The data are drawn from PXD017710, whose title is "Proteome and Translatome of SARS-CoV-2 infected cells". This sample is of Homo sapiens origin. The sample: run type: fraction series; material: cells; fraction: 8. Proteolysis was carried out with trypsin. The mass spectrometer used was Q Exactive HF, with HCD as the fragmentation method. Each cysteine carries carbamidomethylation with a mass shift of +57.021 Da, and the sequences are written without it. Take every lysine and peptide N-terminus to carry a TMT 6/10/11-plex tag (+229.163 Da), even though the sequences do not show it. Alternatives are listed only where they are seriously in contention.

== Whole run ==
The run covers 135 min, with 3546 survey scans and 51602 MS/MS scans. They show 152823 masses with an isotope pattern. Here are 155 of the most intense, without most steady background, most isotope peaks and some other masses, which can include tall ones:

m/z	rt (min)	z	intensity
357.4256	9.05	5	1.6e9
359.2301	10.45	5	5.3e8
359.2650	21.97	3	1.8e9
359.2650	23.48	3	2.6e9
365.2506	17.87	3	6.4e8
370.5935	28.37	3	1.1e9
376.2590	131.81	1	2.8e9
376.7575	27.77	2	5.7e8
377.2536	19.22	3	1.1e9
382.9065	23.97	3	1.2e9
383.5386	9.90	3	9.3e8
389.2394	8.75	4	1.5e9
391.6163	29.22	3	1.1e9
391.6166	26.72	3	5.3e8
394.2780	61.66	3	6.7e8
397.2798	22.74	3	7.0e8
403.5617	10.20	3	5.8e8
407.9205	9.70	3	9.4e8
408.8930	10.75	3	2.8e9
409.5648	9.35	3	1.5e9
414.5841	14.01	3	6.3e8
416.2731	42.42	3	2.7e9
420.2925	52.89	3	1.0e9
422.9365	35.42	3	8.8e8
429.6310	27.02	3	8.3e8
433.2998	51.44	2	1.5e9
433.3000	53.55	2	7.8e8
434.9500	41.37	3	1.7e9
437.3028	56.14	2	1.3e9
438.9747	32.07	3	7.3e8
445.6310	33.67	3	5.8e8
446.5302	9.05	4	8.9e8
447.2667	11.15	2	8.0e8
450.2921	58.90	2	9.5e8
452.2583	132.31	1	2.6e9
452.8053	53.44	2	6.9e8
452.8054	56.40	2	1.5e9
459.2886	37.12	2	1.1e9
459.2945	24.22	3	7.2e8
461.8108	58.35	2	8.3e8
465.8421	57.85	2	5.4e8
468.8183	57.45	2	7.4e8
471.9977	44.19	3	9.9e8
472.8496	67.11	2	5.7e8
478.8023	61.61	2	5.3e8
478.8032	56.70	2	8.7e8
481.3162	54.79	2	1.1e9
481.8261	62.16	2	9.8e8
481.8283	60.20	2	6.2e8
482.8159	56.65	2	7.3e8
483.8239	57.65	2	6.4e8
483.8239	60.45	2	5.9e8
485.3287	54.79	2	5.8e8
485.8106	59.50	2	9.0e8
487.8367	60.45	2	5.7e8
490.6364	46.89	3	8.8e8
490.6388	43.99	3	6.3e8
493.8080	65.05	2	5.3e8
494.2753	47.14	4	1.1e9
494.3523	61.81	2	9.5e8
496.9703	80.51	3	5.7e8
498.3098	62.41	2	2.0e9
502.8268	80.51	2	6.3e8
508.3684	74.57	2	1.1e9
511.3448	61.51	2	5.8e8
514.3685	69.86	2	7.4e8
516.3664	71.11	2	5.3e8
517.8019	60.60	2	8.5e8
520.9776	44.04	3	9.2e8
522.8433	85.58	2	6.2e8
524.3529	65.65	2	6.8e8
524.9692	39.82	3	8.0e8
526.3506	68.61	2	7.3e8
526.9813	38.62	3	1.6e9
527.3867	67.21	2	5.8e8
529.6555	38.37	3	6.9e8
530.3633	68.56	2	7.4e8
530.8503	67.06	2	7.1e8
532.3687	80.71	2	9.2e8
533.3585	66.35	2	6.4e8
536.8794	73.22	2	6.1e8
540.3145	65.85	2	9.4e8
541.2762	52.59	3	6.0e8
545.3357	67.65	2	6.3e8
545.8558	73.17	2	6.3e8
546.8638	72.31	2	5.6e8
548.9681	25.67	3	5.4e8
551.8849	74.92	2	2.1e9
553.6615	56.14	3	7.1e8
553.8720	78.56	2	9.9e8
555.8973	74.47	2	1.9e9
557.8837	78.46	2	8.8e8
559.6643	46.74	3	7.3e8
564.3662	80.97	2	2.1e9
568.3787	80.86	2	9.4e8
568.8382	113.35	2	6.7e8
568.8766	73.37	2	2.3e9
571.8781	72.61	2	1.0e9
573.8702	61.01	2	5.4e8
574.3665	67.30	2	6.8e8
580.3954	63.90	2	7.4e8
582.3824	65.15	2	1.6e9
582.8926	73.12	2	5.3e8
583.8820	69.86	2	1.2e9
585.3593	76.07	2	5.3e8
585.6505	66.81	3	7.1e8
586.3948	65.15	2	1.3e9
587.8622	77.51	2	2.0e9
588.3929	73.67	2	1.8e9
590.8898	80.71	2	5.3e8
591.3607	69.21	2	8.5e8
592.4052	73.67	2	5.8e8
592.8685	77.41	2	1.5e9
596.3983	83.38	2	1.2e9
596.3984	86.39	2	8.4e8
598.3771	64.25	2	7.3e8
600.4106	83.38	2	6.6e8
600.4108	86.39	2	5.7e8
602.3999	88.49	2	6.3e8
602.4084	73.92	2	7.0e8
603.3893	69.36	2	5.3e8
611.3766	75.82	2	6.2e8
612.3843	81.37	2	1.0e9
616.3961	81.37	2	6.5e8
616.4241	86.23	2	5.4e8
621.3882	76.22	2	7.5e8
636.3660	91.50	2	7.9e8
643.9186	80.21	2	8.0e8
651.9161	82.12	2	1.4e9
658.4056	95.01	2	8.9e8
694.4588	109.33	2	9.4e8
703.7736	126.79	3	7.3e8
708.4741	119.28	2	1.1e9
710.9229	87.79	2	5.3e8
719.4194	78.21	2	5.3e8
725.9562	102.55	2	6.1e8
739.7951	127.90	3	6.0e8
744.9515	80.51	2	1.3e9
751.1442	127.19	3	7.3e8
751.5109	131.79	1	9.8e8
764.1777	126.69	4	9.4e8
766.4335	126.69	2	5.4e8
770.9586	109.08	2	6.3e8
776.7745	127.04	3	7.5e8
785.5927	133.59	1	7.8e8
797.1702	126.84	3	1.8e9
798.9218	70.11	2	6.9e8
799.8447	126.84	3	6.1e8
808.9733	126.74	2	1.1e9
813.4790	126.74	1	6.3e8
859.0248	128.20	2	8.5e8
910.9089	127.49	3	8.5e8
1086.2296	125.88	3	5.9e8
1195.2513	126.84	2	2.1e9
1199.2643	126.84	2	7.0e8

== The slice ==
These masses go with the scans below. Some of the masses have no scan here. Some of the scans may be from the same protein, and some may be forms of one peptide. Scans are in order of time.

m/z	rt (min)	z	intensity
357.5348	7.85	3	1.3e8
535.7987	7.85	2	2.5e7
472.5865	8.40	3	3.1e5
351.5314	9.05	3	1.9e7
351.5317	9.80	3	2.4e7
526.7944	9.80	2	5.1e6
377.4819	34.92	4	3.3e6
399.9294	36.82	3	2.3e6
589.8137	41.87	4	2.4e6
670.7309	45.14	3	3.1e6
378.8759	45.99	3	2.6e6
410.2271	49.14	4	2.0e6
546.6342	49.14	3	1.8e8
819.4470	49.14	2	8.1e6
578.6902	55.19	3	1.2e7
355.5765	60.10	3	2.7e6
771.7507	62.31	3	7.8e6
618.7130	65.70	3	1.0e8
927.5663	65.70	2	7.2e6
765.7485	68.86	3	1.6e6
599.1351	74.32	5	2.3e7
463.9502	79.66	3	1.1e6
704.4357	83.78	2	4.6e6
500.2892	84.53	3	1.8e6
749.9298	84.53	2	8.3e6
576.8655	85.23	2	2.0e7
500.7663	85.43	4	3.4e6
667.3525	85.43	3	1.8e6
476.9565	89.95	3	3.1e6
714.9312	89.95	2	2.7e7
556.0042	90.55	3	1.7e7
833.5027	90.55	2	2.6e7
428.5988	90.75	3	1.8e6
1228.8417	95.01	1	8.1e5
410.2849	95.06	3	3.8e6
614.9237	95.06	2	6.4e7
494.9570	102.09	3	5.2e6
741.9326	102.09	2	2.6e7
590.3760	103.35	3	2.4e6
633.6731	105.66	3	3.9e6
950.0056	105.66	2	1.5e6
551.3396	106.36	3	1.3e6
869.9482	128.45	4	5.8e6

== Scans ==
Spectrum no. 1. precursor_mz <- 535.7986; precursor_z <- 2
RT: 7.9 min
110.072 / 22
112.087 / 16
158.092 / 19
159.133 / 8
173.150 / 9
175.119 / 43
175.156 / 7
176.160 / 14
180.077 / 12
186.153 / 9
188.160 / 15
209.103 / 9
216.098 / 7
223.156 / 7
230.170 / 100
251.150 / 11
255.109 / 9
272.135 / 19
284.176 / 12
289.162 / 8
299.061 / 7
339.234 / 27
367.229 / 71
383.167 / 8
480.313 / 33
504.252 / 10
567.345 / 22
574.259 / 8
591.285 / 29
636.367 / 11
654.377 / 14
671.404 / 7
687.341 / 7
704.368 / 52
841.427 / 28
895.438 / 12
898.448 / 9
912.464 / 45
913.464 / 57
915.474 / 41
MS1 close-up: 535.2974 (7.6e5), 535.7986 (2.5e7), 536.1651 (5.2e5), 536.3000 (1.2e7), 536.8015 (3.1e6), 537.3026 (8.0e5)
Peaks accounted for:
230.170	whole tag
367.229	b1
704.368	y6
175.119	y1
480.313	b2
591.285	y5
339.234	a1
567.345	b3
110.072	Imm-H
272.135	y2-NH3
158.092	y1-NH3
112.087	Imm-R-NH3
654.377	b4
636.367	b4-H2O
504.252	y4
574.259	y5-NH3
289.162	y2
687.341	y6-NH3
216.098	SQ internal
Shortlist:
- HLSSQNR	confident, 99%

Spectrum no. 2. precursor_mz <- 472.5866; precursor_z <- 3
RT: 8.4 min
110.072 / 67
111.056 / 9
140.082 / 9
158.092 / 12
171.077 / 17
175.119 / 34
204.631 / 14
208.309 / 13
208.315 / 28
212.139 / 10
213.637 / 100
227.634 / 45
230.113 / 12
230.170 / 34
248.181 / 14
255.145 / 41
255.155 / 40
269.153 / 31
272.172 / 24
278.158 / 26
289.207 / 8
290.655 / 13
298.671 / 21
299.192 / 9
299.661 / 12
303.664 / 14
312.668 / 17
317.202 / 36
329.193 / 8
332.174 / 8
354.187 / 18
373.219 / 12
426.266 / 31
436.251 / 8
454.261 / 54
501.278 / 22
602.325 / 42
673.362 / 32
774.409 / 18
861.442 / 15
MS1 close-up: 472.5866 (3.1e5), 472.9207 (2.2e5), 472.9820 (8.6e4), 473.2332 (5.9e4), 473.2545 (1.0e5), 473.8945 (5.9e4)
Peaks accounted for:
110.072	Imm-H
454.261	b2
227.634	b2++
602.325	y5
255.145	y2-NH3
317.202	b1
230.170	whole tag
175.119	y1
673.362	y6
269.153	b3-H2O++
426.266	a2
278.158	b3++
272.172	y2
501.278	y4
774.409	y7
312.668	b4-H2O++
861.442	y8
158.092	y1-NH3
230.113	TQ internal
373.219	y3
436.251	b2-H2O
289.207	a1
Shortlist:
- SHTSTATQTPR	confident, 99%

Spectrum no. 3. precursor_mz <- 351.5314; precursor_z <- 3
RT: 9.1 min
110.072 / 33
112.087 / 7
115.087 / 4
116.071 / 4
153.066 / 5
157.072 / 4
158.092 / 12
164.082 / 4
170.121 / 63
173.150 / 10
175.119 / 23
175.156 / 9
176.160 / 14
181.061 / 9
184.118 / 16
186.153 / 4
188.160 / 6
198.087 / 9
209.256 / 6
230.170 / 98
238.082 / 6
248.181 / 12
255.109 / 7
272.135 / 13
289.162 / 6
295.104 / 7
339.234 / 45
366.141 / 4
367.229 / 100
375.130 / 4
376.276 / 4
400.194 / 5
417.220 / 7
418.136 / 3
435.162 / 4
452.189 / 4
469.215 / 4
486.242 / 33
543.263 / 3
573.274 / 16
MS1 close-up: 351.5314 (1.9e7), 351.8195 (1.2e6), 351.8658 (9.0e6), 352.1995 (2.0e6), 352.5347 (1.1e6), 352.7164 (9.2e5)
Against scan 1, the neutral mass is about 18.01 Da lighter. The peaks in common include that scan's b1, y1 and y2. Moved by the same mass: that scan's y4 to 486.242, y5 to 573.274.
Peaks accounted for:
367.229	b1
230.170	whole tag
339.234	a1
110.072	Imm-H
486.242	y4
175.119	y1
573.274	y5
184.118	b1++
272.135	y2-NH3
158.092	y1-NH3
198.087	S(-18.01)Q internal
112.087	Imm-R-NH3
417.220	y3
289.162	y2
400.194	y3-NH3
469.215	y4-NH3
Shortlist:
- HLSS(-18.01)QNR	fairly confident, 90%

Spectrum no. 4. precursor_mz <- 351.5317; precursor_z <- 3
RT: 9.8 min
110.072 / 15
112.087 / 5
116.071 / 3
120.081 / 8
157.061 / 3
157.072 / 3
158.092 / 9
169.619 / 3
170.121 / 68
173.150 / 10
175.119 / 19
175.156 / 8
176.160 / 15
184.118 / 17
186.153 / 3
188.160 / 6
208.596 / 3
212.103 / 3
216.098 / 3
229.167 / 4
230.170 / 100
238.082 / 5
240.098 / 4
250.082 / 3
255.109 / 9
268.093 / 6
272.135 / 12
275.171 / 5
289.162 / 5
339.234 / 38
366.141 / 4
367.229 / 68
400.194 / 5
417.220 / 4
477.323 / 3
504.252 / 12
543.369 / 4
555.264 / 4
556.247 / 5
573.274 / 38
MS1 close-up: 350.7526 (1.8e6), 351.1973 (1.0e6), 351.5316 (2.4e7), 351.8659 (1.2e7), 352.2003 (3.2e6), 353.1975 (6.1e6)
The same precursor as scan 3. A modification may sit on another residue here, which would move the fragments between the two sites. Recurring here: that scan's b1, b1++, y1, y2, y3 and y5.
Peaks accounted for:
230.170	whole tag
367.229	b1
339.234	a1
573.274	y5
175.119	y1
184.118	b1++
110.072	Imm-H
504.252	y4
272.135	y2-NH3
158.092	y1-NH3
289.162	y2
556.247	y5-NH3
400.194	y3-NH3
112.087	Imm-R-NH3
275.171	b3++
417.220	y3
555.264	y5-H2O
216.098	SQ internal
157.061	S(-18.01)S internal
Shortlist:
- HLS(-18.01)SQNR	fairly confident, 90%

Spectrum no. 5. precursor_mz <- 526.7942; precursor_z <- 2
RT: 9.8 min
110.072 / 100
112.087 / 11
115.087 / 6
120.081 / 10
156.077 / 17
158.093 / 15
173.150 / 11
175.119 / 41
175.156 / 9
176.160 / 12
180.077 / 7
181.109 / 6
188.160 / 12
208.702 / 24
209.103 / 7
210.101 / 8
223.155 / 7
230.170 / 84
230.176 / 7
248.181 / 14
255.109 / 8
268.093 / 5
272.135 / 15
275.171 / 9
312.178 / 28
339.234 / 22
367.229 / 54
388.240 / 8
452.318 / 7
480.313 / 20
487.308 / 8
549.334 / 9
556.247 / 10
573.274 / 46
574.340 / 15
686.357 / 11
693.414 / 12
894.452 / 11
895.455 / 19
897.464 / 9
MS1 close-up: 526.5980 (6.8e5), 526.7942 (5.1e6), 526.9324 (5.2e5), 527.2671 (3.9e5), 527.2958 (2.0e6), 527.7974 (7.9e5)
Same neutral mass as scan 4, in a different charge state and at about the same time. The peaks in common include scan 4's b1, y1 and y5.
Peaks accounted for:
110.072	Imm-H
230.170	whole tag
367.229	b1
573.274	y5
175.119	y1
339.234	a1
480.313	b2
272.135	y2-NH3
158.093	y1-NH3
686.357	y6
112.087	Imm-R-NH3
556.247	y5-NH3
549.334	b3
452.318	a2
Shortlist:
- HLS(-18.01)SQNR	tentative, 60%
- HLSS(-18.01)QNR	doubtful, 25%

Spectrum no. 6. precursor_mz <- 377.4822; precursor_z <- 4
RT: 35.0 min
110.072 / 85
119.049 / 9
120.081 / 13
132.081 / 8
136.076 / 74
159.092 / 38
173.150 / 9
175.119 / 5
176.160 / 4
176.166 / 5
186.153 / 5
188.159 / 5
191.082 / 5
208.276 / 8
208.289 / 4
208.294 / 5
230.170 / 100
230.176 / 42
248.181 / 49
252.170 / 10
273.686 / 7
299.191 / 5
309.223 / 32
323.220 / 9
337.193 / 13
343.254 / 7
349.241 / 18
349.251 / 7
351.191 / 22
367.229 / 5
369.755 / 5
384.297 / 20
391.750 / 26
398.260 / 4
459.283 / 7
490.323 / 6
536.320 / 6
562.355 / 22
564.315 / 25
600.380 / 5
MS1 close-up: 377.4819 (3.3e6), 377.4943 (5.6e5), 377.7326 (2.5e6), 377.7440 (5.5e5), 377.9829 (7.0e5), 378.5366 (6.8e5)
Peaks accounted for: no ion series assigned
Shortlist: none found

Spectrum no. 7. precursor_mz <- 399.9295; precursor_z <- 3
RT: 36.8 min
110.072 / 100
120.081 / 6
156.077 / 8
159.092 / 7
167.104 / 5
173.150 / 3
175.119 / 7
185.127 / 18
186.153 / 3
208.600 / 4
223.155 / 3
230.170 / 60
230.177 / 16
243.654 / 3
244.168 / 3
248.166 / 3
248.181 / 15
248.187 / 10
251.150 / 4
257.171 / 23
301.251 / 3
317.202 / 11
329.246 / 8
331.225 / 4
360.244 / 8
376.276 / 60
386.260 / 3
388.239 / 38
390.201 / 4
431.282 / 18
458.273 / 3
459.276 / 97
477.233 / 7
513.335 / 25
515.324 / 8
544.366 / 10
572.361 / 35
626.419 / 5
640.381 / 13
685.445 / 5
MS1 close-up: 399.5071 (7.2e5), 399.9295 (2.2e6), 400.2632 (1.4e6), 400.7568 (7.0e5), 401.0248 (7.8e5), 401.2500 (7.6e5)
Peaks accounted for:
110.072	Imm-H
459.276	b3
230.170	whole tag
376.276	y1
388.239	b2
572.361	b4
513.335	y2
257.171	y2++
185.127	AL internal
431.282	a3
317.202	b1
544.366	a4
360.244	a2
685.445	b5
626.419	y3
251.150	LH internal
223.155	LH-CO internal
Shortlist:
- SAALLHK	confident, 98%

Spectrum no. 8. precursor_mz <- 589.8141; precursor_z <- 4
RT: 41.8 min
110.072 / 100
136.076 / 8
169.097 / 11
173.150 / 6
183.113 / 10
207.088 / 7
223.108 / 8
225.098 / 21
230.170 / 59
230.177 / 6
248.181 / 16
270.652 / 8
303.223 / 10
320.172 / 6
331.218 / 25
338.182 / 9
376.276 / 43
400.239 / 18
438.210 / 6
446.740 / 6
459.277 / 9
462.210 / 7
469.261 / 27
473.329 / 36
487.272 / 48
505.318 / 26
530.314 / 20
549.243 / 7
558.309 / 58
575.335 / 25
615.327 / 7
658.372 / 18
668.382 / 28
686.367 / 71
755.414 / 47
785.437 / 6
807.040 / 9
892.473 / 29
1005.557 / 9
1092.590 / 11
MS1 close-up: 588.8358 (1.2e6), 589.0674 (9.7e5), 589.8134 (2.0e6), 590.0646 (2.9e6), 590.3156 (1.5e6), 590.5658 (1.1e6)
Peaks accounted for:
110.072	Imm-H
686.367	b5
230.170	whole tag
558.309	b4
487.272	b3
755.414	y4
376.276	y1
892.473	y5
668.382	y3
469.261	b3-H2O
505.318	y2
331.218	b1
225.098	HS internal
530.314	a4
400.239	b2
658.372	a5
1092.590	y7
303.223	a1
1005.557	y6
338.182	HSL internal
459.277	a3
136.076	Imm-Y
207.088	HS-H2O internal
615.327	y8++
785.437	b6
320.172	HSL-H2O internal
446.740	y5++
Shortlist:
- TS(-18.01)SAQVEGGVHSLHSYEK	tentative, 50%
- TSS(-18.01)AQVEGGVHSLHSYEK	doubtful, 35%

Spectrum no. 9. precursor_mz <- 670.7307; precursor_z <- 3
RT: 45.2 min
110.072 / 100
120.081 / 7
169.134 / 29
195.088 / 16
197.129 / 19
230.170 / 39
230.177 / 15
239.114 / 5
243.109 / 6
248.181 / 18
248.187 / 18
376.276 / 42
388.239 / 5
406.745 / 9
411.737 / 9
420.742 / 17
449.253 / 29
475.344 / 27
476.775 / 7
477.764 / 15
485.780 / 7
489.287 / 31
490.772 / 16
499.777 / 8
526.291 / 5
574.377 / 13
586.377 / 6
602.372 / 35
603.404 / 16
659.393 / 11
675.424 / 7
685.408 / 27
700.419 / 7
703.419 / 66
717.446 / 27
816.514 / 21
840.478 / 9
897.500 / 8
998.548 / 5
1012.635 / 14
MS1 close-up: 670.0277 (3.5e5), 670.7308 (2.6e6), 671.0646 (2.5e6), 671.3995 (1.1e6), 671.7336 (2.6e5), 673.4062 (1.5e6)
Peaks accounted for:
110.072	Imm-H
703.419	b5
376.276	y1
230.170	whole tag
602.372	b4
489.287	b3
449.253	b7++
169.134	PV-CO internal
475.344	y2
685.408	b5-H2O
717.446	y4
816.514	y5
197.129	PV internal
420.742	b6++
490.772	b8-H2O++
603.404	y3
195.088	HG internal
1012.635	y7
574.377	a4
840.478	b6
411.737	b6-H2O++
499.777	b8++
897.500	b7
700.419	y4-NH3
675.424	a5
586.377	y3-NH3
243.109	NQ internal
998.548	b8
239.114	TH internal
388.239	b2
Shortlist:
- TGTITHGTPVVNQVK	confident, 99%

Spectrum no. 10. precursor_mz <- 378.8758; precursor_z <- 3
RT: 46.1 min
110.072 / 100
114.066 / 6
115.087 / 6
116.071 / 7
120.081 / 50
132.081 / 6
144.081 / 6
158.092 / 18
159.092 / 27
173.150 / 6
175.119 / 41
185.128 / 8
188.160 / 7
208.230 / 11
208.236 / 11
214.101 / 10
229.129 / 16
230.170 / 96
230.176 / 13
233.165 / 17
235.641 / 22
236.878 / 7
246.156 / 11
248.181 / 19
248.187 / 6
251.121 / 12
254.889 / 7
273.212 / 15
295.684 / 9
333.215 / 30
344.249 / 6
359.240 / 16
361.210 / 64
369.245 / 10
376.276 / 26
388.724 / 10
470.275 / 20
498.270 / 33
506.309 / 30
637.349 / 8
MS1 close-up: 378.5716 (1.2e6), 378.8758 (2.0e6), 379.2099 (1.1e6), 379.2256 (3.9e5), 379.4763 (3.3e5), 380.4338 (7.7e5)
Peaks accounted for:
110.072	Imm-H
230.170	whole tag
361.210	b1
120.081	Imm-F
175.119	y1
498.270	b2
333.215	a1
506.309	y4
470.275	a2
158.092	y1-NH3
359.240	y3
229.129	y2-NH3
246.156	y2
637.349	y5
185.128	IA internal
Shortlist:
- MHMFIAR	confident, 99%

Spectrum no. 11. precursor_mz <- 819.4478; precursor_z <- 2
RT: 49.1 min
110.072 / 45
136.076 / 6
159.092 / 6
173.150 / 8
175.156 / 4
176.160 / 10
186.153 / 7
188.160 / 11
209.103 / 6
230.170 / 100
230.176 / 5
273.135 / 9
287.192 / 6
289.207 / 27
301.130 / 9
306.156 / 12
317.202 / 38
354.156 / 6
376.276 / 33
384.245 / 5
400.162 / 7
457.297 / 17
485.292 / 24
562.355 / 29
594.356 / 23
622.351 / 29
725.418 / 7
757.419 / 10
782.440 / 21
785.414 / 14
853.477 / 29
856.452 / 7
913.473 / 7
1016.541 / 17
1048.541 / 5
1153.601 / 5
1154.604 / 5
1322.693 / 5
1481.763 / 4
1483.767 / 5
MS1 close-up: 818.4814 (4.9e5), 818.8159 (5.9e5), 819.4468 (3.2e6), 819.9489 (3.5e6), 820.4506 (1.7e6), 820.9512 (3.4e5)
Peaks accounted for:
230.170	whole tag
110.072	Imm-H
317.202	b1
376.276	y1
622.351	b4
853.477	y5
562.355	y2
289.207	a1
485.292	b3
594.356	a4
782.440	y4
1016.541	y6
457.297	a3
785.414	b5
306.156	PAH internal
757.419	a5
301.130	HY internal
273.135	HY-CO internal
725.418	y3
856.452	b6
913.473	b7
136.076	Imm-Y
159.092	Imm-W
209.103	AH internal
1154.604	y7 13C
1153.601	y7
Shortlist:
- SPAHYAGYWK	confident, 99%

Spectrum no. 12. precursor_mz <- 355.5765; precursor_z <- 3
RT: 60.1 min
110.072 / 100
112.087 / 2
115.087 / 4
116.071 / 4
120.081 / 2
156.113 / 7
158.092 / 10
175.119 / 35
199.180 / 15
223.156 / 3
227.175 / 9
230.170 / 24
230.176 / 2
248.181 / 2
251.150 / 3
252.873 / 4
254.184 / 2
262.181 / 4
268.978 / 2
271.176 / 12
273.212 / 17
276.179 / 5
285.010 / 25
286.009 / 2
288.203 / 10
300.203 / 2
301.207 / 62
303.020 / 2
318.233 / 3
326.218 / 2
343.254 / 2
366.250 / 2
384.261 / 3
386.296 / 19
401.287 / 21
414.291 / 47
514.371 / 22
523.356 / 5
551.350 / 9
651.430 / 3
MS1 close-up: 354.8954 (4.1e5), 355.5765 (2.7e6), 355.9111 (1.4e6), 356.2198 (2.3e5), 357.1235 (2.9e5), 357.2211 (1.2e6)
Peaks accounted for:
110.072	Imm-H
301.207	b1
414.291	b2
175.119	y1
230.170	whole tag
514.371	y4
401.287	y3
386.296	a2
273.212	a1
199.180	LL-CO internal
271.176	y2-NH3
158.092	y1-NH3
288.203	y2
227.175	LL internal
551.350	b3
523.356	a3
276.179	b3++
384.261	y3-NH3
651.430	y5
223.156	IH-CO internal
251.150	IH internal
326.218	y5++
112.087	Imm-R-NH3
Shortlist:
- AIHLLLR	confident, 99%

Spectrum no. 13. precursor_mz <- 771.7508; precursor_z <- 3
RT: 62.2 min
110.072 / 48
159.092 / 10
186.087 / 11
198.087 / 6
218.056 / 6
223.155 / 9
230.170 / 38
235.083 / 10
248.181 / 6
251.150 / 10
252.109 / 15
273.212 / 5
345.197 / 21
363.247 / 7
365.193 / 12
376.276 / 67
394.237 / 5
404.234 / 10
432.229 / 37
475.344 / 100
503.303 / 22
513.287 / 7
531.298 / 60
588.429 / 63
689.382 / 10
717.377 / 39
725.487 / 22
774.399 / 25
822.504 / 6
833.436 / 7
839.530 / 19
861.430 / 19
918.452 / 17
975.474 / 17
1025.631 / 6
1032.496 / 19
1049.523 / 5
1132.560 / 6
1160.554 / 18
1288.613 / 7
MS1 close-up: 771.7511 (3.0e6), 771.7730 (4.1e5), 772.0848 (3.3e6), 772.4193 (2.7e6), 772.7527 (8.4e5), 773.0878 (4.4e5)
Peaks accounted for:
475.344	y2
376.276	y1
588.429	y3
531.298	b3
110.072	Imm-H
717.377	b4
230.170	whole tag
432.229	b2
774.399	b5
725.487	y4
503.303	a3
345.197	b1
861.430	b6
1032.496	b9
839.530	y5
1160.554	b10
975.474	b8
918.452	b7
252.109	NH internal
365.193	NHL internal
186.087	GQ internal
159.092	Imm-W
689.382	a4
251.150	HL internal
404.234	a2
223.155	HL-CO internal
363.247	y4++
1288.613	b11
513.287	b3-H2O
833.436	a6
1025.631	y7
1132.560	a10
822.504	y5-NH3
Shortlist:
- DSVWGSGGGQQSVNHLVK	confident, 99%

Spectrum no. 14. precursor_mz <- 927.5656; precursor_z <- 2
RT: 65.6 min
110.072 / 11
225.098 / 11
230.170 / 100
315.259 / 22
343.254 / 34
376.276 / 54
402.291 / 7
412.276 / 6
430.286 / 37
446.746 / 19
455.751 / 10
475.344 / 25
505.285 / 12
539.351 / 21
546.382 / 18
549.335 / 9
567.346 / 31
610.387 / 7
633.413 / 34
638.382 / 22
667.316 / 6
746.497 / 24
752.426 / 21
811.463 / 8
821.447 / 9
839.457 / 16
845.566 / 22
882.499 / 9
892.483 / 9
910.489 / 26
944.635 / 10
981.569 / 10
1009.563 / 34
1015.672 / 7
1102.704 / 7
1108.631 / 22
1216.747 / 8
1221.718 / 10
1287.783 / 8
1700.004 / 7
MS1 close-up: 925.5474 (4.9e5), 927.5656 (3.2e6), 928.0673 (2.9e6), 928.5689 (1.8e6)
Peaks accounted for:
230.170	whole tag
376.276	y1
430.286	b2
633.413	y4
343.254	b1
1009.563	b8
567.346	b3
910.489	b7
475.344	y2
746.497	y5
845.566	y6
638.382	b4
1108.631	b9
315.259	a1
539.351	a3
752.426	b5
446.746	b7-H2O++
546.382	y3
839.457	b6
505.285	b8++
110.072	Imm-H
225.098	SH internal
455.751	b7++
944.635	y7
1221.718	b10
981.569	a8
892.483	b7-H2O
549.335	b3-H2O
821.447	b6-H2O
882.499	a7
1216.747	y10
1287.783	y11
811.463	a6
1015.672	y8
610.387	a4
402.291	a2
1102.704	y9
412.276	b2-H2O
Shortlist:
- LSHANSAVVLSAVK	confident, 99%

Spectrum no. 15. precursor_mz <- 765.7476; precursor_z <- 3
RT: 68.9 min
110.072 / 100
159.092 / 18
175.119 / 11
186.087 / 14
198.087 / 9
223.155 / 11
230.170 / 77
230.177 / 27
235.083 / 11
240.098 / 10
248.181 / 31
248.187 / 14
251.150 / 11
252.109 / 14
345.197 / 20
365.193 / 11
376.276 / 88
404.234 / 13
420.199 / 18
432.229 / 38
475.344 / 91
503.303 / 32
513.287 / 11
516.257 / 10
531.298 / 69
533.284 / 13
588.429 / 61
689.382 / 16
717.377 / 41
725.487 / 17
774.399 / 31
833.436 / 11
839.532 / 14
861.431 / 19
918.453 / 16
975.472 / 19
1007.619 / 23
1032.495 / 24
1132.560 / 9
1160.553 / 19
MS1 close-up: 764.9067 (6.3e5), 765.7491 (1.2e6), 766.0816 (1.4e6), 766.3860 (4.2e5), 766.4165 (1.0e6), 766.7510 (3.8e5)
Against scan 13, the neutral mass is about 18.01 Da lighter. Shared peaks include scan 13's b8, b9, b10, y1, y2, y3, y4 and y5. Shifted by that mass: that scan's y7 to 1007.619.
Peaks accounted for:
110.072	Imm-H
475.344	y2
376.276	y1
230.170	whole tag
531.298	b3
588.429	y3
717.377	b4
432.229	b2
503.303	a3
774.399	b5
1032.495	b9
1007.619	y7
345.197	b1
975.472	b8
861.431	b6
1160.553	b10
420.199	S(-18.01)VNH internal
159.092	Imm-W
725.487	y4
918.453	b7
689.382	a4
186.087	GQ internal
252.109	NH internal
839.532	y5
404.234	a2
223.155	HL-CO internal
833.436	a6
365.193	NHL internal
513.287	b3-H2O
251.150	HL internal
198.087	QS(-18.01) internal
1132.560	a10
Shortlist:
- DSVWGSGGGQQS(-18.01)VNHLVK	fairly confident, 90%

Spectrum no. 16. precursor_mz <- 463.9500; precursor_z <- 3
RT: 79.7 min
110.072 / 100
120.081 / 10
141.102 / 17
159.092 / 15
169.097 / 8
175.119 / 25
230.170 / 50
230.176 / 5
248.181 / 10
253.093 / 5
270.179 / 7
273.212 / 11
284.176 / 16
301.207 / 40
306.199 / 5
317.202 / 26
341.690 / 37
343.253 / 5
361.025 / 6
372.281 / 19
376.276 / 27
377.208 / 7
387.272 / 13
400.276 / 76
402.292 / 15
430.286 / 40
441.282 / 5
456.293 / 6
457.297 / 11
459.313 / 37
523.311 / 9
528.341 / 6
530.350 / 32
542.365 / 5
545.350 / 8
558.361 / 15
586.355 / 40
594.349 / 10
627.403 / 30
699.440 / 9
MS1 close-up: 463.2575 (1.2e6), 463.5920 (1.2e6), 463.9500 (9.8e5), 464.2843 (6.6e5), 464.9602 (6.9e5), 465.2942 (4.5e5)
Peaks accounted for:
400.276	b2
230.170	whole tag
586.355	b3
301.207	b1
459.313	y2-CH4SO
530.350	y3-CH4SO
627.403	y4-CH4SO
376.276	y1
372.281	a2
558.361	a3
159.092	Imm-W
273.212	a1
594.349	y3
523.311	y2
699.440	b4
Shortlist:
- AVWLPAM(+15.99)K	confident, 99%

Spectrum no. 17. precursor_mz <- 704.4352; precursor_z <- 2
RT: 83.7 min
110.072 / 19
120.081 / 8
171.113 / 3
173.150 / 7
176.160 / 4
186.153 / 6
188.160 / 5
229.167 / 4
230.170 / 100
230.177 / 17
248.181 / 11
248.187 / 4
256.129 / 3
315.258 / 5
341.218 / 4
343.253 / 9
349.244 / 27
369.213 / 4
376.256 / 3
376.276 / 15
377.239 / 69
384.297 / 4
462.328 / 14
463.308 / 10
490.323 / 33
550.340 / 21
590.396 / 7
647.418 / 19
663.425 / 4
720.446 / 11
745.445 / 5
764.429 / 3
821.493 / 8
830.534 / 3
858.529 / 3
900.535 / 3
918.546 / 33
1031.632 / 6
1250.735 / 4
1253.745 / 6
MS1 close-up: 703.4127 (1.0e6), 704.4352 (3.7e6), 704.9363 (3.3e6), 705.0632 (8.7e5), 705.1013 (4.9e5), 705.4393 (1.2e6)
Peaks accounted for:
230.170	whole tag
377.239	b1
918.546	y7
490.323	b2
349.244	a1
550.340	y3
376.276	y1
462.328	a2
720.446	y5
463.308	y2
120.081	Imm-F
821.493	y6
1031.632	y8
745.445	b5
663.425	y4
369.213	LPTG internal
900.535	y7-H2O
256.129	PTG internal
830.534	a6
171.113	GI internal
858.529	b6
Shortlist:
- FLPTGISSK	confident, 99%

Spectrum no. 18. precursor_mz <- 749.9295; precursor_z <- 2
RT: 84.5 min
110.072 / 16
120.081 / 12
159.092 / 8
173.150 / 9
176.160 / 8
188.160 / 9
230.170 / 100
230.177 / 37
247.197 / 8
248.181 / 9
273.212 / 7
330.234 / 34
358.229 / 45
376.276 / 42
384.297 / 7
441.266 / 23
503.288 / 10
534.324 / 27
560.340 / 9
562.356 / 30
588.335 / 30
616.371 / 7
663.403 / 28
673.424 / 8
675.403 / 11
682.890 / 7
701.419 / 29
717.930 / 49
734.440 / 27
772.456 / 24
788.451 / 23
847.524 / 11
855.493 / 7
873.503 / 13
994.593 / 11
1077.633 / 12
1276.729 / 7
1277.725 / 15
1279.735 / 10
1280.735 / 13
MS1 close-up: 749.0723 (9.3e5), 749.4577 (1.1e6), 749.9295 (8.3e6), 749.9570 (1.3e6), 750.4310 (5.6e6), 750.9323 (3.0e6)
Peaks accounted for:
230.170	whole tag
717.930	p-CH4SO++
358.229	b1
376.276	y1
330.234	a1
562.356	y2
588.335	b3-CH4SO
701.419	b4-CH4SO
663.403	y3
734.440	y4
772.456	b5-CH4SO
441.266	b2-CH4SO
873.503	b6-CH4SO
1077.633	y7-CH4SO
120.081	Imm-F
847.524	y5
994.593	y6
159.092	Imm-W
Shortlist:
- QM(+15.99)FLATWK	confident, 99%

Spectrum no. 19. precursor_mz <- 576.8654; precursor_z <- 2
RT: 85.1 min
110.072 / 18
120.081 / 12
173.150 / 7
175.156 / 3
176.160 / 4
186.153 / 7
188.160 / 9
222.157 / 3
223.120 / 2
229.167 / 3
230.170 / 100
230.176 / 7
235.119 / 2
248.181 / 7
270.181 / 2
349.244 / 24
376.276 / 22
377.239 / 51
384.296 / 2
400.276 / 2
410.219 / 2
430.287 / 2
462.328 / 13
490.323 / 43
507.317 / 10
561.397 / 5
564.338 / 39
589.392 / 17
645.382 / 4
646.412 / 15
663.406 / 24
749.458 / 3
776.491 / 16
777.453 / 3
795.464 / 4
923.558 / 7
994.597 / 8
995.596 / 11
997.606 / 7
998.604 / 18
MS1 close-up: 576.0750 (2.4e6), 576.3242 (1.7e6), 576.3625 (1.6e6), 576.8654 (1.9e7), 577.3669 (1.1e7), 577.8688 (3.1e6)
Peaks accounted for: no ion series assigned
Shortlist: no confident match

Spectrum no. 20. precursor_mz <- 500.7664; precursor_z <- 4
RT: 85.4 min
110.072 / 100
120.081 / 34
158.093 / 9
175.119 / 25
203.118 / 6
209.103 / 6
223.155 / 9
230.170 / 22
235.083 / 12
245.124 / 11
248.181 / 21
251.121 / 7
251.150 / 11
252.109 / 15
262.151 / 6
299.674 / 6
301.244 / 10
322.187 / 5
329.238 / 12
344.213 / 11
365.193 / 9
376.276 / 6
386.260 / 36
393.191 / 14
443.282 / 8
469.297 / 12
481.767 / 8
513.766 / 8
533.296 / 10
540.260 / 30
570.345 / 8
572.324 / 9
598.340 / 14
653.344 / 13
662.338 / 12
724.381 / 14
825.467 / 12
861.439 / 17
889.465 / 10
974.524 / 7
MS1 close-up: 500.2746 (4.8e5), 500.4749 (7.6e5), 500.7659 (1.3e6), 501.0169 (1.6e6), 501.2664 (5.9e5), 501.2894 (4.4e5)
Peaks accounted for:
110.072	Imm-H
386.260	b2
120.081	Imm-F
540.260	y4
175.119	y1
230.170	whole tag
861.439	y7
252.109	NH internal
598.340	b4-CH4SO
393.191	y3
724.381	y6
653.344	y5
825.467	b6-CH4SO
329.238	b1
469.297	b3-CH4SO
662.338	b4
245.124	y2-NH3
251.150	HL internal
301.244	a1
533.296	b3
889.465	b6
223.155	HL-CO internal
158.093	y1-NH3
365.193	INH internal
513.766	b7++
974.524	y8
209.103	HA internal
262.151	y2
322.187	LHA internal
Shortlist:
- VGM(+15.99)EINHLHALFMSR	confident, 99%

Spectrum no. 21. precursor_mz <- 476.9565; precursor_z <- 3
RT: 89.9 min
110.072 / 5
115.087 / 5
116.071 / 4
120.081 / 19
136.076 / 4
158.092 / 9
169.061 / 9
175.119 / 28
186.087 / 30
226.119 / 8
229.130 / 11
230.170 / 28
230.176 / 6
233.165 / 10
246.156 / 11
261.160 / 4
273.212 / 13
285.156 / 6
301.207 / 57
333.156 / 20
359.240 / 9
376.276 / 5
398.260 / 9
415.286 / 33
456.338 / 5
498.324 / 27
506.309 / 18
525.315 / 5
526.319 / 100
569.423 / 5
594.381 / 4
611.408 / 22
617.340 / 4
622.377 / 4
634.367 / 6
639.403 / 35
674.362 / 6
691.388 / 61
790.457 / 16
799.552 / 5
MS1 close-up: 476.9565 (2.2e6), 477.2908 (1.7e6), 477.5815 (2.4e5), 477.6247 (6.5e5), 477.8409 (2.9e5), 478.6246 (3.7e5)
Peaks accounted for:
526.319	b3
691.388	y6
301.207	b1
639.403	b4
186.087	GQ internal
230.170	whole tag
175.119	y1
498.324	a3
611.408	a4
333.156	GQF internal
120.081	Imm-F
506.309	y4
790.457	y7
273.212	a1
246.156	y2
229.130	y2-NH3
233.165	FI-CO internal
359.240	y3
158.092	y1-NH3
398.260	b2
226.119	PQ internal
634.367	y5
285.156	VGQ internal
674.362	y6-NH3
617.340	y5-NH3
261.160	FI internal
622.377	b4-NH3
Shortlist:
- APQLVGQFIAR	confident, 99%

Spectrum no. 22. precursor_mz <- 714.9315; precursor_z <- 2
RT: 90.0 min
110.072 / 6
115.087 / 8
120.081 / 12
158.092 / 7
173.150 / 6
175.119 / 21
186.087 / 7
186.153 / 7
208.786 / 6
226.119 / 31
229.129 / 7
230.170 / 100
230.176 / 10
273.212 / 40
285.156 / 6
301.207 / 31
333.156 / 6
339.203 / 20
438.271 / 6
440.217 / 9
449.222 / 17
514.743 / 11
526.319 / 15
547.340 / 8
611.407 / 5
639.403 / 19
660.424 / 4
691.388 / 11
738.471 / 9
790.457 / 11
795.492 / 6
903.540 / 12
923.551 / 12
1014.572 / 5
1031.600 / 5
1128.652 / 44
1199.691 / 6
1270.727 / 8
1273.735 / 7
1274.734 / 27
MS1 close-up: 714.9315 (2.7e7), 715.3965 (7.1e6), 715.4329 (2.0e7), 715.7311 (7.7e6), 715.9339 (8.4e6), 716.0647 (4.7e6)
Same neutral mass as scan 21, at another charge and at about the same time. Recurring here: scan 21's b1, b3, b4, y1, y6 and y7.
Peaks accounted for:
230.170	whole tag
1128.652	y10
273.212	a1
226.119	PQ internal
301.207	b1
175.119	y1
339.203	PQL internal
639.403	b4
526.319	b3
923.551	b7
903.540	y8
120.081	Imm-F
790.457	y7
691.388	y6
738.471	b5
229.129	y2-NH3
158.092	y1-NH3
186.087	GQ internal
795.492	b6
333.156	GQF internal
438.271	PQLV internal
285.156	VGQ internal
611.407	a4
1014.572	y9-NH3
1031.600	y9
Shortlist:
- APQLVGQFIAR	confident, 99%

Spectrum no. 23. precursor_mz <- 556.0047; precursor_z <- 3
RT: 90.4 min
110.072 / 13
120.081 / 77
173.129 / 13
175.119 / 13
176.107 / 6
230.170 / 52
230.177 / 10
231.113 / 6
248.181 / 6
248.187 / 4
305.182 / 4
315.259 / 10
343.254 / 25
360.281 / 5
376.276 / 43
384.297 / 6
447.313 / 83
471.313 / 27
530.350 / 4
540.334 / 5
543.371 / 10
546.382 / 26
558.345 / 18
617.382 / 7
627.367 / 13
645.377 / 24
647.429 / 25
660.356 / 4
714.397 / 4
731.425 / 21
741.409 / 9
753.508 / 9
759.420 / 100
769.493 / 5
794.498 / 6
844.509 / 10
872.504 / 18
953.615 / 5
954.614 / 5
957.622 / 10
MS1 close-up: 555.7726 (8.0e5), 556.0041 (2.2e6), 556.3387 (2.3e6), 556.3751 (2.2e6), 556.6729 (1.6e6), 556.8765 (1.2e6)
Peaks accounted for:
759.420	b5
447.313	y2
120.081	Imm-F
230.170	whole tag
376.276	y1
471.313	b2
546.382	y3
647.429	y4
343.254	b1
645.377	b4
731.425	a5
872.504	b6
558.345	b3
627.367	b4-H2O
844.509	a6
315.259	a1
741.409	b5-H2O
617.382	a4
794.498	y5
540.334	b3-H2O
530.350	a3
Shortlist:
- LQSSNIFTVAK	confident, 99%

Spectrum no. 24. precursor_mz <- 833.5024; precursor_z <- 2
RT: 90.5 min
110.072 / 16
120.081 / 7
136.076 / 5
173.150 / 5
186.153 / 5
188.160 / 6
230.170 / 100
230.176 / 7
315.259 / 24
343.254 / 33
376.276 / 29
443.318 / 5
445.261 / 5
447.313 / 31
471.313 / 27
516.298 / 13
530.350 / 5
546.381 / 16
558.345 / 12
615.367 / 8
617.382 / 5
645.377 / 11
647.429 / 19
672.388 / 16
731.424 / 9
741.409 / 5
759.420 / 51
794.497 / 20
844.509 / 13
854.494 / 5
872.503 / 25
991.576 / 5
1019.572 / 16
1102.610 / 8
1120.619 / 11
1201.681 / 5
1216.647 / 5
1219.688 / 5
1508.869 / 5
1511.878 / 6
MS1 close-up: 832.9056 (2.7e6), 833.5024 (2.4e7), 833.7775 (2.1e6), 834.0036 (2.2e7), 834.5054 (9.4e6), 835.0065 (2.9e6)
Same neutral mass as scan 23, in a different charge state and at about the same time. The peaks in common include that scan's b4, b5, b6, y1, y2, y3, y4 and y5.
Peaks accounted for:
230.170	whole tag
759.420	b5
343.254	b1
447.313	y2
376.276	y1
471.313	b2
872.503	b6
315.259	a1
794.497	y5
647.429	y4
546.381	y3
1019.572	b7
844.509	a6
558.345	b3
1120.619	b8
645.377	b4
731.424	a5
1102.610	b8-H2O
120.081	Imm-F
530.350	a3
443.318	a2
617.382	a4
1201.681	b9-H2O
854.494	b6-H2O
741.409	b5-H2O
991.576	a7
1219.688	b9
Shortlist:
- LQSSNIFTVAK	confident, 99%

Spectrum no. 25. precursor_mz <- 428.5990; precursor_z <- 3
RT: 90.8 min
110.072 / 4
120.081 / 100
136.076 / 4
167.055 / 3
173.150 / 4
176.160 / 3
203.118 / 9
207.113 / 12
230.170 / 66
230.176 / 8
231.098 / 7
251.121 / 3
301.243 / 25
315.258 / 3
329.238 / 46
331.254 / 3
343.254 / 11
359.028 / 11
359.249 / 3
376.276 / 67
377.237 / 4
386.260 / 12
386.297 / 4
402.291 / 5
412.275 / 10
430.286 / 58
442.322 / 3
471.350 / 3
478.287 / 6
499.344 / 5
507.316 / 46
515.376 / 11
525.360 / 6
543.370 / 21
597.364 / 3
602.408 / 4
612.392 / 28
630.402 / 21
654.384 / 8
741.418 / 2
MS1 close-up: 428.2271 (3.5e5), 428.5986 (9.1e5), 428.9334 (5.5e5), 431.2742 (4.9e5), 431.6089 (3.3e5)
Peaks accounted for:
120.081	Imm-F
376.276	y1
230.170	whole tag
430.286	b2
329.238	b1
507.316	y2
612.392	b4-H2O
301.243	a1
630.402	b4
543.370	b3
515.376	a3
412.275	b2-H2O
654.384	y3
525.360	b3-H2O
402.291	a2
602.408	a4
359.249	y1-NH3
741.418	y4
Shortlist:
- VTISFMK	confident, 99%

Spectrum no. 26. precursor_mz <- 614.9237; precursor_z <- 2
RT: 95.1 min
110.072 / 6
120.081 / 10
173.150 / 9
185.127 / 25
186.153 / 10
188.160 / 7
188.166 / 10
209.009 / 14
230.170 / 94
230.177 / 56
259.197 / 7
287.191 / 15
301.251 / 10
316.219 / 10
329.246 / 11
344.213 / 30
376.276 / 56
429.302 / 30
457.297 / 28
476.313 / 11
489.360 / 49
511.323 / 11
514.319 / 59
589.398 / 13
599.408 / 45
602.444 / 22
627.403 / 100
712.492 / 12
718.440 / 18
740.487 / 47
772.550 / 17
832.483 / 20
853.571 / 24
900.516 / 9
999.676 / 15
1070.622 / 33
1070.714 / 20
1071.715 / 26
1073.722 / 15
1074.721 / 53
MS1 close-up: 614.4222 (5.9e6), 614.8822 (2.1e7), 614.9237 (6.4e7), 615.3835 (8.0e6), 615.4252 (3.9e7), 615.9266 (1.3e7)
Peaks accounted for:
627.403	b5
230.170	whole tag
514.319	b4
376.276	y1
489.360	y2
740.487	b6
599.408	a5
429.302	a3
344.213	b2
457.297	b3
853.571	b7
602.444	y3
772.550	y5
287.191	b1
712.492	a6
316.219	a2
259.197	a1
Shortlist:
- GGLGLILK	confident, 99%

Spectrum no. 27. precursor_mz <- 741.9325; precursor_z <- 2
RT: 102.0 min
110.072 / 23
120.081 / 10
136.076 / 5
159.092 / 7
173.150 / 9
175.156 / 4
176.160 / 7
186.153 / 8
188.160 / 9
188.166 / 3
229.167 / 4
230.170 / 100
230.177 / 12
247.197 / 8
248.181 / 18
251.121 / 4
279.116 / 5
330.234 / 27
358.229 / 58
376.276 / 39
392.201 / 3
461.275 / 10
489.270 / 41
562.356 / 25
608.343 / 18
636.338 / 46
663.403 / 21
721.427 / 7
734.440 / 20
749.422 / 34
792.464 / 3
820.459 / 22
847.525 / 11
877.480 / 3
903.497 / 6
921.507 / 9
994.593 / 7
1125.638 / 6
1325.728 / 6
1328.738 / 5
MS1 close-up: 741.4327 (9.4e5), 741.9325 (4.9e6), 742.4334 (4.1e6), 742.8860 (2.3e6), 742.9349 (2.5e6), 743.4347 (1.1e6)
Compared with scan 18, this peptide measures about 15.99 Da lighter. Shared peaks include scan 18's b1, y1, y2, y3, y4, y5 and y6.
Peaks accounted for:
230.170	whole tag
358.229	b1
636.338	b3
489.270	b2
376.276	y1
749.422	b4
330.234	a1
562.356	y2
820.459	b5
663.403	y3
734.440	y4
608.343	a3
847.525	y5
461.275	a2
120.081	Imm-F
921.507	b6
721.427	a4
159.092	Imm-W
994.593	y6
903.497	b6-H2O
1125.638	y7
279.116	MF internal
251.121	MF-CO internal
392.201	MFL internal
792.464	a5
Shortlist:
- QMFLATWK	confident, 99%

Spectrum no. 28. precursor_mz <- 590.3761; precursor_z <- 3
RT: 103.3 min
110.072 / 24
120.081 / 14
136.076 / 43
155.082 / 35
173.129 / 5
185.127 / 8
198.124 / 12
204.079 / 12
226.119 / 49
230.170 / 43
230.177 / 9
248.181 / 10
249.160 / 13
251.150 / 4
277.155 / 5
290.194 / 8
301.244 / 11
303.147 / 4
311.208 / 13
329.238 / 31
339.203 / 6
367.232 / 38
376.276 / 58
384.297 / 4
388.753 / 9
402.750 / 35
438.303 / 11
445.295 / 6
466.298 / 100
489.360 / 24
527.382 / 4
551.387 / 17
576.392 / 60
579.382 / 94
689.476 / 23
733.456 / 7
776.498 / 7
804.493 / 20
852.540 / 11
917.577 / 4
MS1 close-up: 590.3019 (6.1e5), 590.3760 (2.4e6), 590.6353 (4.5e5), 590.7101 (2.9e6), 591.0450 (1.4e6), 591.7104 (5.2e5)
Peaks accounted for:
466.298	b2
579.382	b3
576.392	y3
376.276	y1
226.119	PGA internal
230.170	whole tag
136.076	Imm-Y
367.232	b5++
155.082	PG internal
402.750	b6++
329.238	b1
110.072	Imm-H
489.360	y2
689.476	y4
804.493	b6
551.387	a3
249.160	IY-CO internal
438.303	a2
301.244	a1
852.540	y5
185.127	AI internal
290.194	b3++
776.498	a6
733.456	b5
339.203	IPGA internal
277.155	IY internal
917.577	b7
251.150	HI internal
Shortlist:
- VHIPGAIYLSIK	confident, 99%

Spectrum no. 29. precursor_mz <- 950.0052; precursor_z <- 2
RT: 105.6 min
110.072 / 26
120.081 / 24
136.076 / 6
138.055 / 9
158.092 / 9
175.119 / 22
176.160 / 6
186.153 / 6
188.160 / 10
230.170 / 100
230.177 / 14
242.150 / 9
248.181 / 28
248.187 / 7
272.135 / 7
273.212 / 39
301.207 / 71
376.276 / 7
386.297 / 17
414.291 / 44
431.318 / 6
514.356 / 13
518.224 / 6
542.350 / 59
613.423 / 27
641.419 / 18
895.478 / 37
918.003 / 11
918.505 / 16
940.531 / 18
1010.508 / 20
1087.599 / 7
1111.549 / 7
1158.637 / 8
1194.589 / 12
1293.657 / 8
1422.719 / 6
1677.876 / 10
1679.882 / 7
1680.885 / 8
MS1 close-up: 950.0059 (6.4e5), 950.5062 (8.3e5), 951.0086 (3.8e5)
Peaks accounted for:
230.170	whole tag
301.207	b1
542.350	b3
414.291	b2
273.212	a1
895.478	y7
613.423	a4
120.081	Imm-F
175.119	y1
1010.508	y8
641.419	b4
940.531	b7-CH4SO
386.297	a2
918.505	p-CH4SO++ 13C
514.356	a3
1194.589	y10-CH4SO
918.003	p-CH4SO++
158.092	y1-NH3
242.150	LQ internal
1158.637	b9-CH4SO
1293.657	y11-CH4SO
272.135	y2-NH3
1111.549	y9
1087.599	b8-CH4SO
Shortlist:
- ALQVM(+15.99)TDFAIQFNR	confident, 99%

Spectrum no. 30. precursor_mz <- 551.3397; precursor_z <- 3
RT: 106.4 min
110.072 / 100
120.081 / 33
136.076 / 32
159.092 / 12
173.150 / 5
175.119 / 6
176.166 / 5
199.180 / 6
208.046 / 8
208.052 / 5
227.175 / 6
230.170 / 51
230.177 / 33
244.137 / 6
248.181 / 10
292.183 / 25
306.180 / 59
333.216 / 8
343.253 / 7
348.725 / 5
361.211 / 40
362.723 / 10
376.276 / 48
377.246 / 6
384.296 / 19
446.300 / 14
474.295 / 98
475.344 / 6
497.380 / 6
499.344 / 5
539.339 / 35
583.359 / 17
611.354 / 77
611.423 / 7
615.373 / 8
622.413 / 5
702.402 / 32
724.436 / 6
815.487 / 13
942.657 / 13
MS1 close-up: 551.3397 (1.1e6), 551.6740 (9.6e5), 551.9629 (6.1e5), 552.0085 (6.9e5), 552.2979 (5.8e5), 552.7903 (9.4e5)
Peaks accounted for:
110.072	Imm-H
474.295	b2
611.354	b3
306.180	b3++
230.170	whole tag
376.276	y1
361.211	b1
539.339	y2
136.076	Imm-Y
702.402	y3
583.359	a3
446.300	a2
815.487	y4
362.723	b4++
333.216	a1
199.180	IL-CO internal
227.175	IL internal
724.436	b4
Shortlist:
- MIHILLYYK	confident, 99%

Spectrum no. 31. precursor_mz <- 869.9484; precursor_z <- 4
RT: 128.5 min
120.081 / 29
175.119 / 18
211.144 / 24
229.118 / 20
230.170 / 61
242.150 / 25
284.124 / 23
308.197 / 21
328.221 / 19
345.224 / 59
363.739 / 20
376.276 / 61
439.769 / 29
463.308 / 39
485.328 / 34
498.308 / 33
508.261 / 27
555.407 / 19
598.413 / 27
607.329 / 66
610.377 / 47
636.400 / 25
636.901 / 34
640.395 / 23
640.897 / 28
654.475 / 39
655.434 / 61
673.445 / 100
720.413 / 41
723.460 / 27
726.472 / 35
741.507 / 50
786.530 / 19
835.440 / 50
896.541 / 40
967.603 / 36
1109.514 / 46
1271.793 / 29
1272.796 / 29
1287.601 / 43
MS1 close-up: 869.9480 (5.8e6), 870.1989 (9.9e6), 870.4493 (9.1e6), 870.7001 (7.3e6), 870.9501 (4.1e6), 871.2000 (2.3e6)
Peaks accounted for:
655.434	b5
230.170	whole tag
345.224	y3
1287.601	y11
896.541	b8-H2O
726.472	b6
485.328	b3
120.081	Imm-F
598.413	b4
242.150	ALG internal
284.124	PGE internal
175.119	y1
Shortlist:
- ALALGASTVMMGSLLAATTEAPGEYFFSDGIR	tentative, 60%

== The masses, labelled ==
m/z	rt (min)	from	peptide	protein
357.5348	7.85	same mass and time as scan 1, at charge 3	HLSSQNR	IMPDH2
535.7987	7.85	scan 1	HLSSQNR	IMPDH2
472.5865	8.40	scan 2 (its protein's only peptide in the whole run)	SHTSTATQTPR	CEP170B (rests on one peptide)
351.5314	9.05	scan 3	HLSS(-18.01)QNR	IMPDH2
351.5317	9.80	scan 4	HLS(-18.01)SQNR	IMPDH2
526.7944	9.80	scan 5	HLS(-18.01)SQNR (site uncertain)	IMPDH2
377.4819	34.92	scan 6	not assigned	-
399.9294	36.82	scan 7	SAALLHK	ZZEF1
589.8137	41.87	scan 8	TS(-18.01)SAQVEGGVHSLHSYEK (site uncertain)	IMPDH2
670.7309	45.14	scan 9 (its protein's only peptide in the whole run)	TGTITHGTPVVNQVK	ATP7A (rests on one peptide)
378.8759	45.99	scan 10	MHMFIAR	ZZEF1
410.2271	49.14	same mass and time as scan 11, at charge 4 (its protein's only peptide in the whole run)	SPAHYAGYWK	ECI1 (rests on one peptide)
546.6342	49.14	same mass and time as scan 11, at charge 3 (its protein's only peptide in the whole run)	SPAHYAGYWK	ECI1 (rests on one peptide)
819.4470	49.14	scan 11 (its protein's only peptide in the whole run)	SPAHYAGYWK	ECI1 (rests on one peptide)
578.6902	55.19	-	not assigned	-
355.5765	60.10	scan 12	AIHLLLR	ZZEF1
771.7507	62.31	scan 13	DSVWGSGGGQQSVNHLVK	PDCD4
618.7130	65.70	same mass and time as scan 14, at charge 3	LSHANSAVVLSAVK	AP1B1 (or a close relative)
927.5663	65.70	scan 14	LSHANSAVVLSAVK	AP1B1 (or a close relative)
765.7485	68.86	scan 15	DSVWGSGGGQQS(-18.01)VNHLVK	PDCD4
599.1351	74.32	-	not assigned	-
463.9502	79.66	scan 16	AVWLPAM(+15.99)K	AP1B1
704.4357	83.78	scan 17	FLPTGISSK	ZZEF1
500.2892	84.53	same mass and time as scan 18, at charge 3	QM(+15.99)FLATWK	AP1B1
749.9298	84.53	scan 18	QM(+15.99)FLATWK	AP1B1
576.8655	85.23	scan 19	not assigned	-
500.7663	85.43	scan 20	VGM(+15.99)EINHLHALFMSR	SEC23IP
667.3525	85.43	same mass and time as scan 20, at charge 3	VGM(+15.99)EINHLHALFMSR	SEC23IP
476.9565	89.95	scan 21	APQLVGQFIAR	PDCD4
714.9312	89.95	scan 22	APQLVGQFIAR	PDCD4
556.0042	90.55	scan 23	LQSSNIFTVAK	AP1B1
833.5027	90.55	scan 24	LQSSNIFTVAK	AP1B1
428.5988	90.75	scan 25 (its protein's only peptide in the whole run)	VTISFMK	PPP5C (rests on one peptide)
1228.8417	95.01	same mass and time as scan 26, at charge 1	GGLGLILK	PSMD10
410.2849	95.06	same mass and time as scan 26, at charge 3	GGLGLILK	PSMD10
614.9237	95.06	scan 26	GGLGLILK	PSMD10
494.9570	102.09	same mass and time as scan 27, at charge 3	QMFLATWK	AP1B1
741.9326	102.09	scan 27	QMFLATWK	AP1B1
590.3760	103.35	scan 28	VHIPGAIYLSIK	ZZEF1
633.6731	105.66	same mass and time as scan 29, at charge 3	ALQVM(+15.99)TDFAIQFNR	AP1B1
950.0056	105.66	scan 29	ALQVM(+15.99)TDFAIQFNR	AP1B1
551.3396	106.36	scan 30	MIHILLYYK	PSMD10
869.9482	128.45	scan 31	ALALGASTVMMGSLLAATTEAPGEYFFSDGIR (uncertain)	IMPDH2, if the peptide is right

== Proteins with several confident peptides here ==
- Scans 1, 3, 4, 5 and 8: 2 peptides of Inosine-5'-monophosphate dehydrogenase 2 (IMPDH2, P12268). These scans cover residues 423-429 and 494-511 of its 514 residues. Scan 31 may belong here too.
- Scans 7, 10, 12, 17 and 28: 5 peptides of Zinc finger ZZ-type and EF-hand domain-containing protein 1 (ZZEF1, O43149). These scans cover residues 1430-1438, 1766-1772, 2587-2593, 2718-2729 and 2846-2852 of its 2961 residues.
- Scans 13, 15, 21 and 22: 2 peptides of Programmed cell death protein 4 (PDCD4, Q53EL6). These scans cover residues 257-267 and 312-329 of its 469 residues.
- Scans 14, 16, 18, 23, 24, 27 and 29: 5 peptides of AP-1 complex subunit beta-1 (AP1B1, Q10567). These scans cover residues 248-261, 721-728, 755-768, 844-851 and 877-887 of its 949 residues. 1 of the peptides could also come from a close relative.
- Scans 26 and 30: 2 peptides of 26S proteasome non-ATPase regulatory subunit 10 (PSMD10, O75832). These scans cover residues 154-162 and 214-221 of its 226 residues.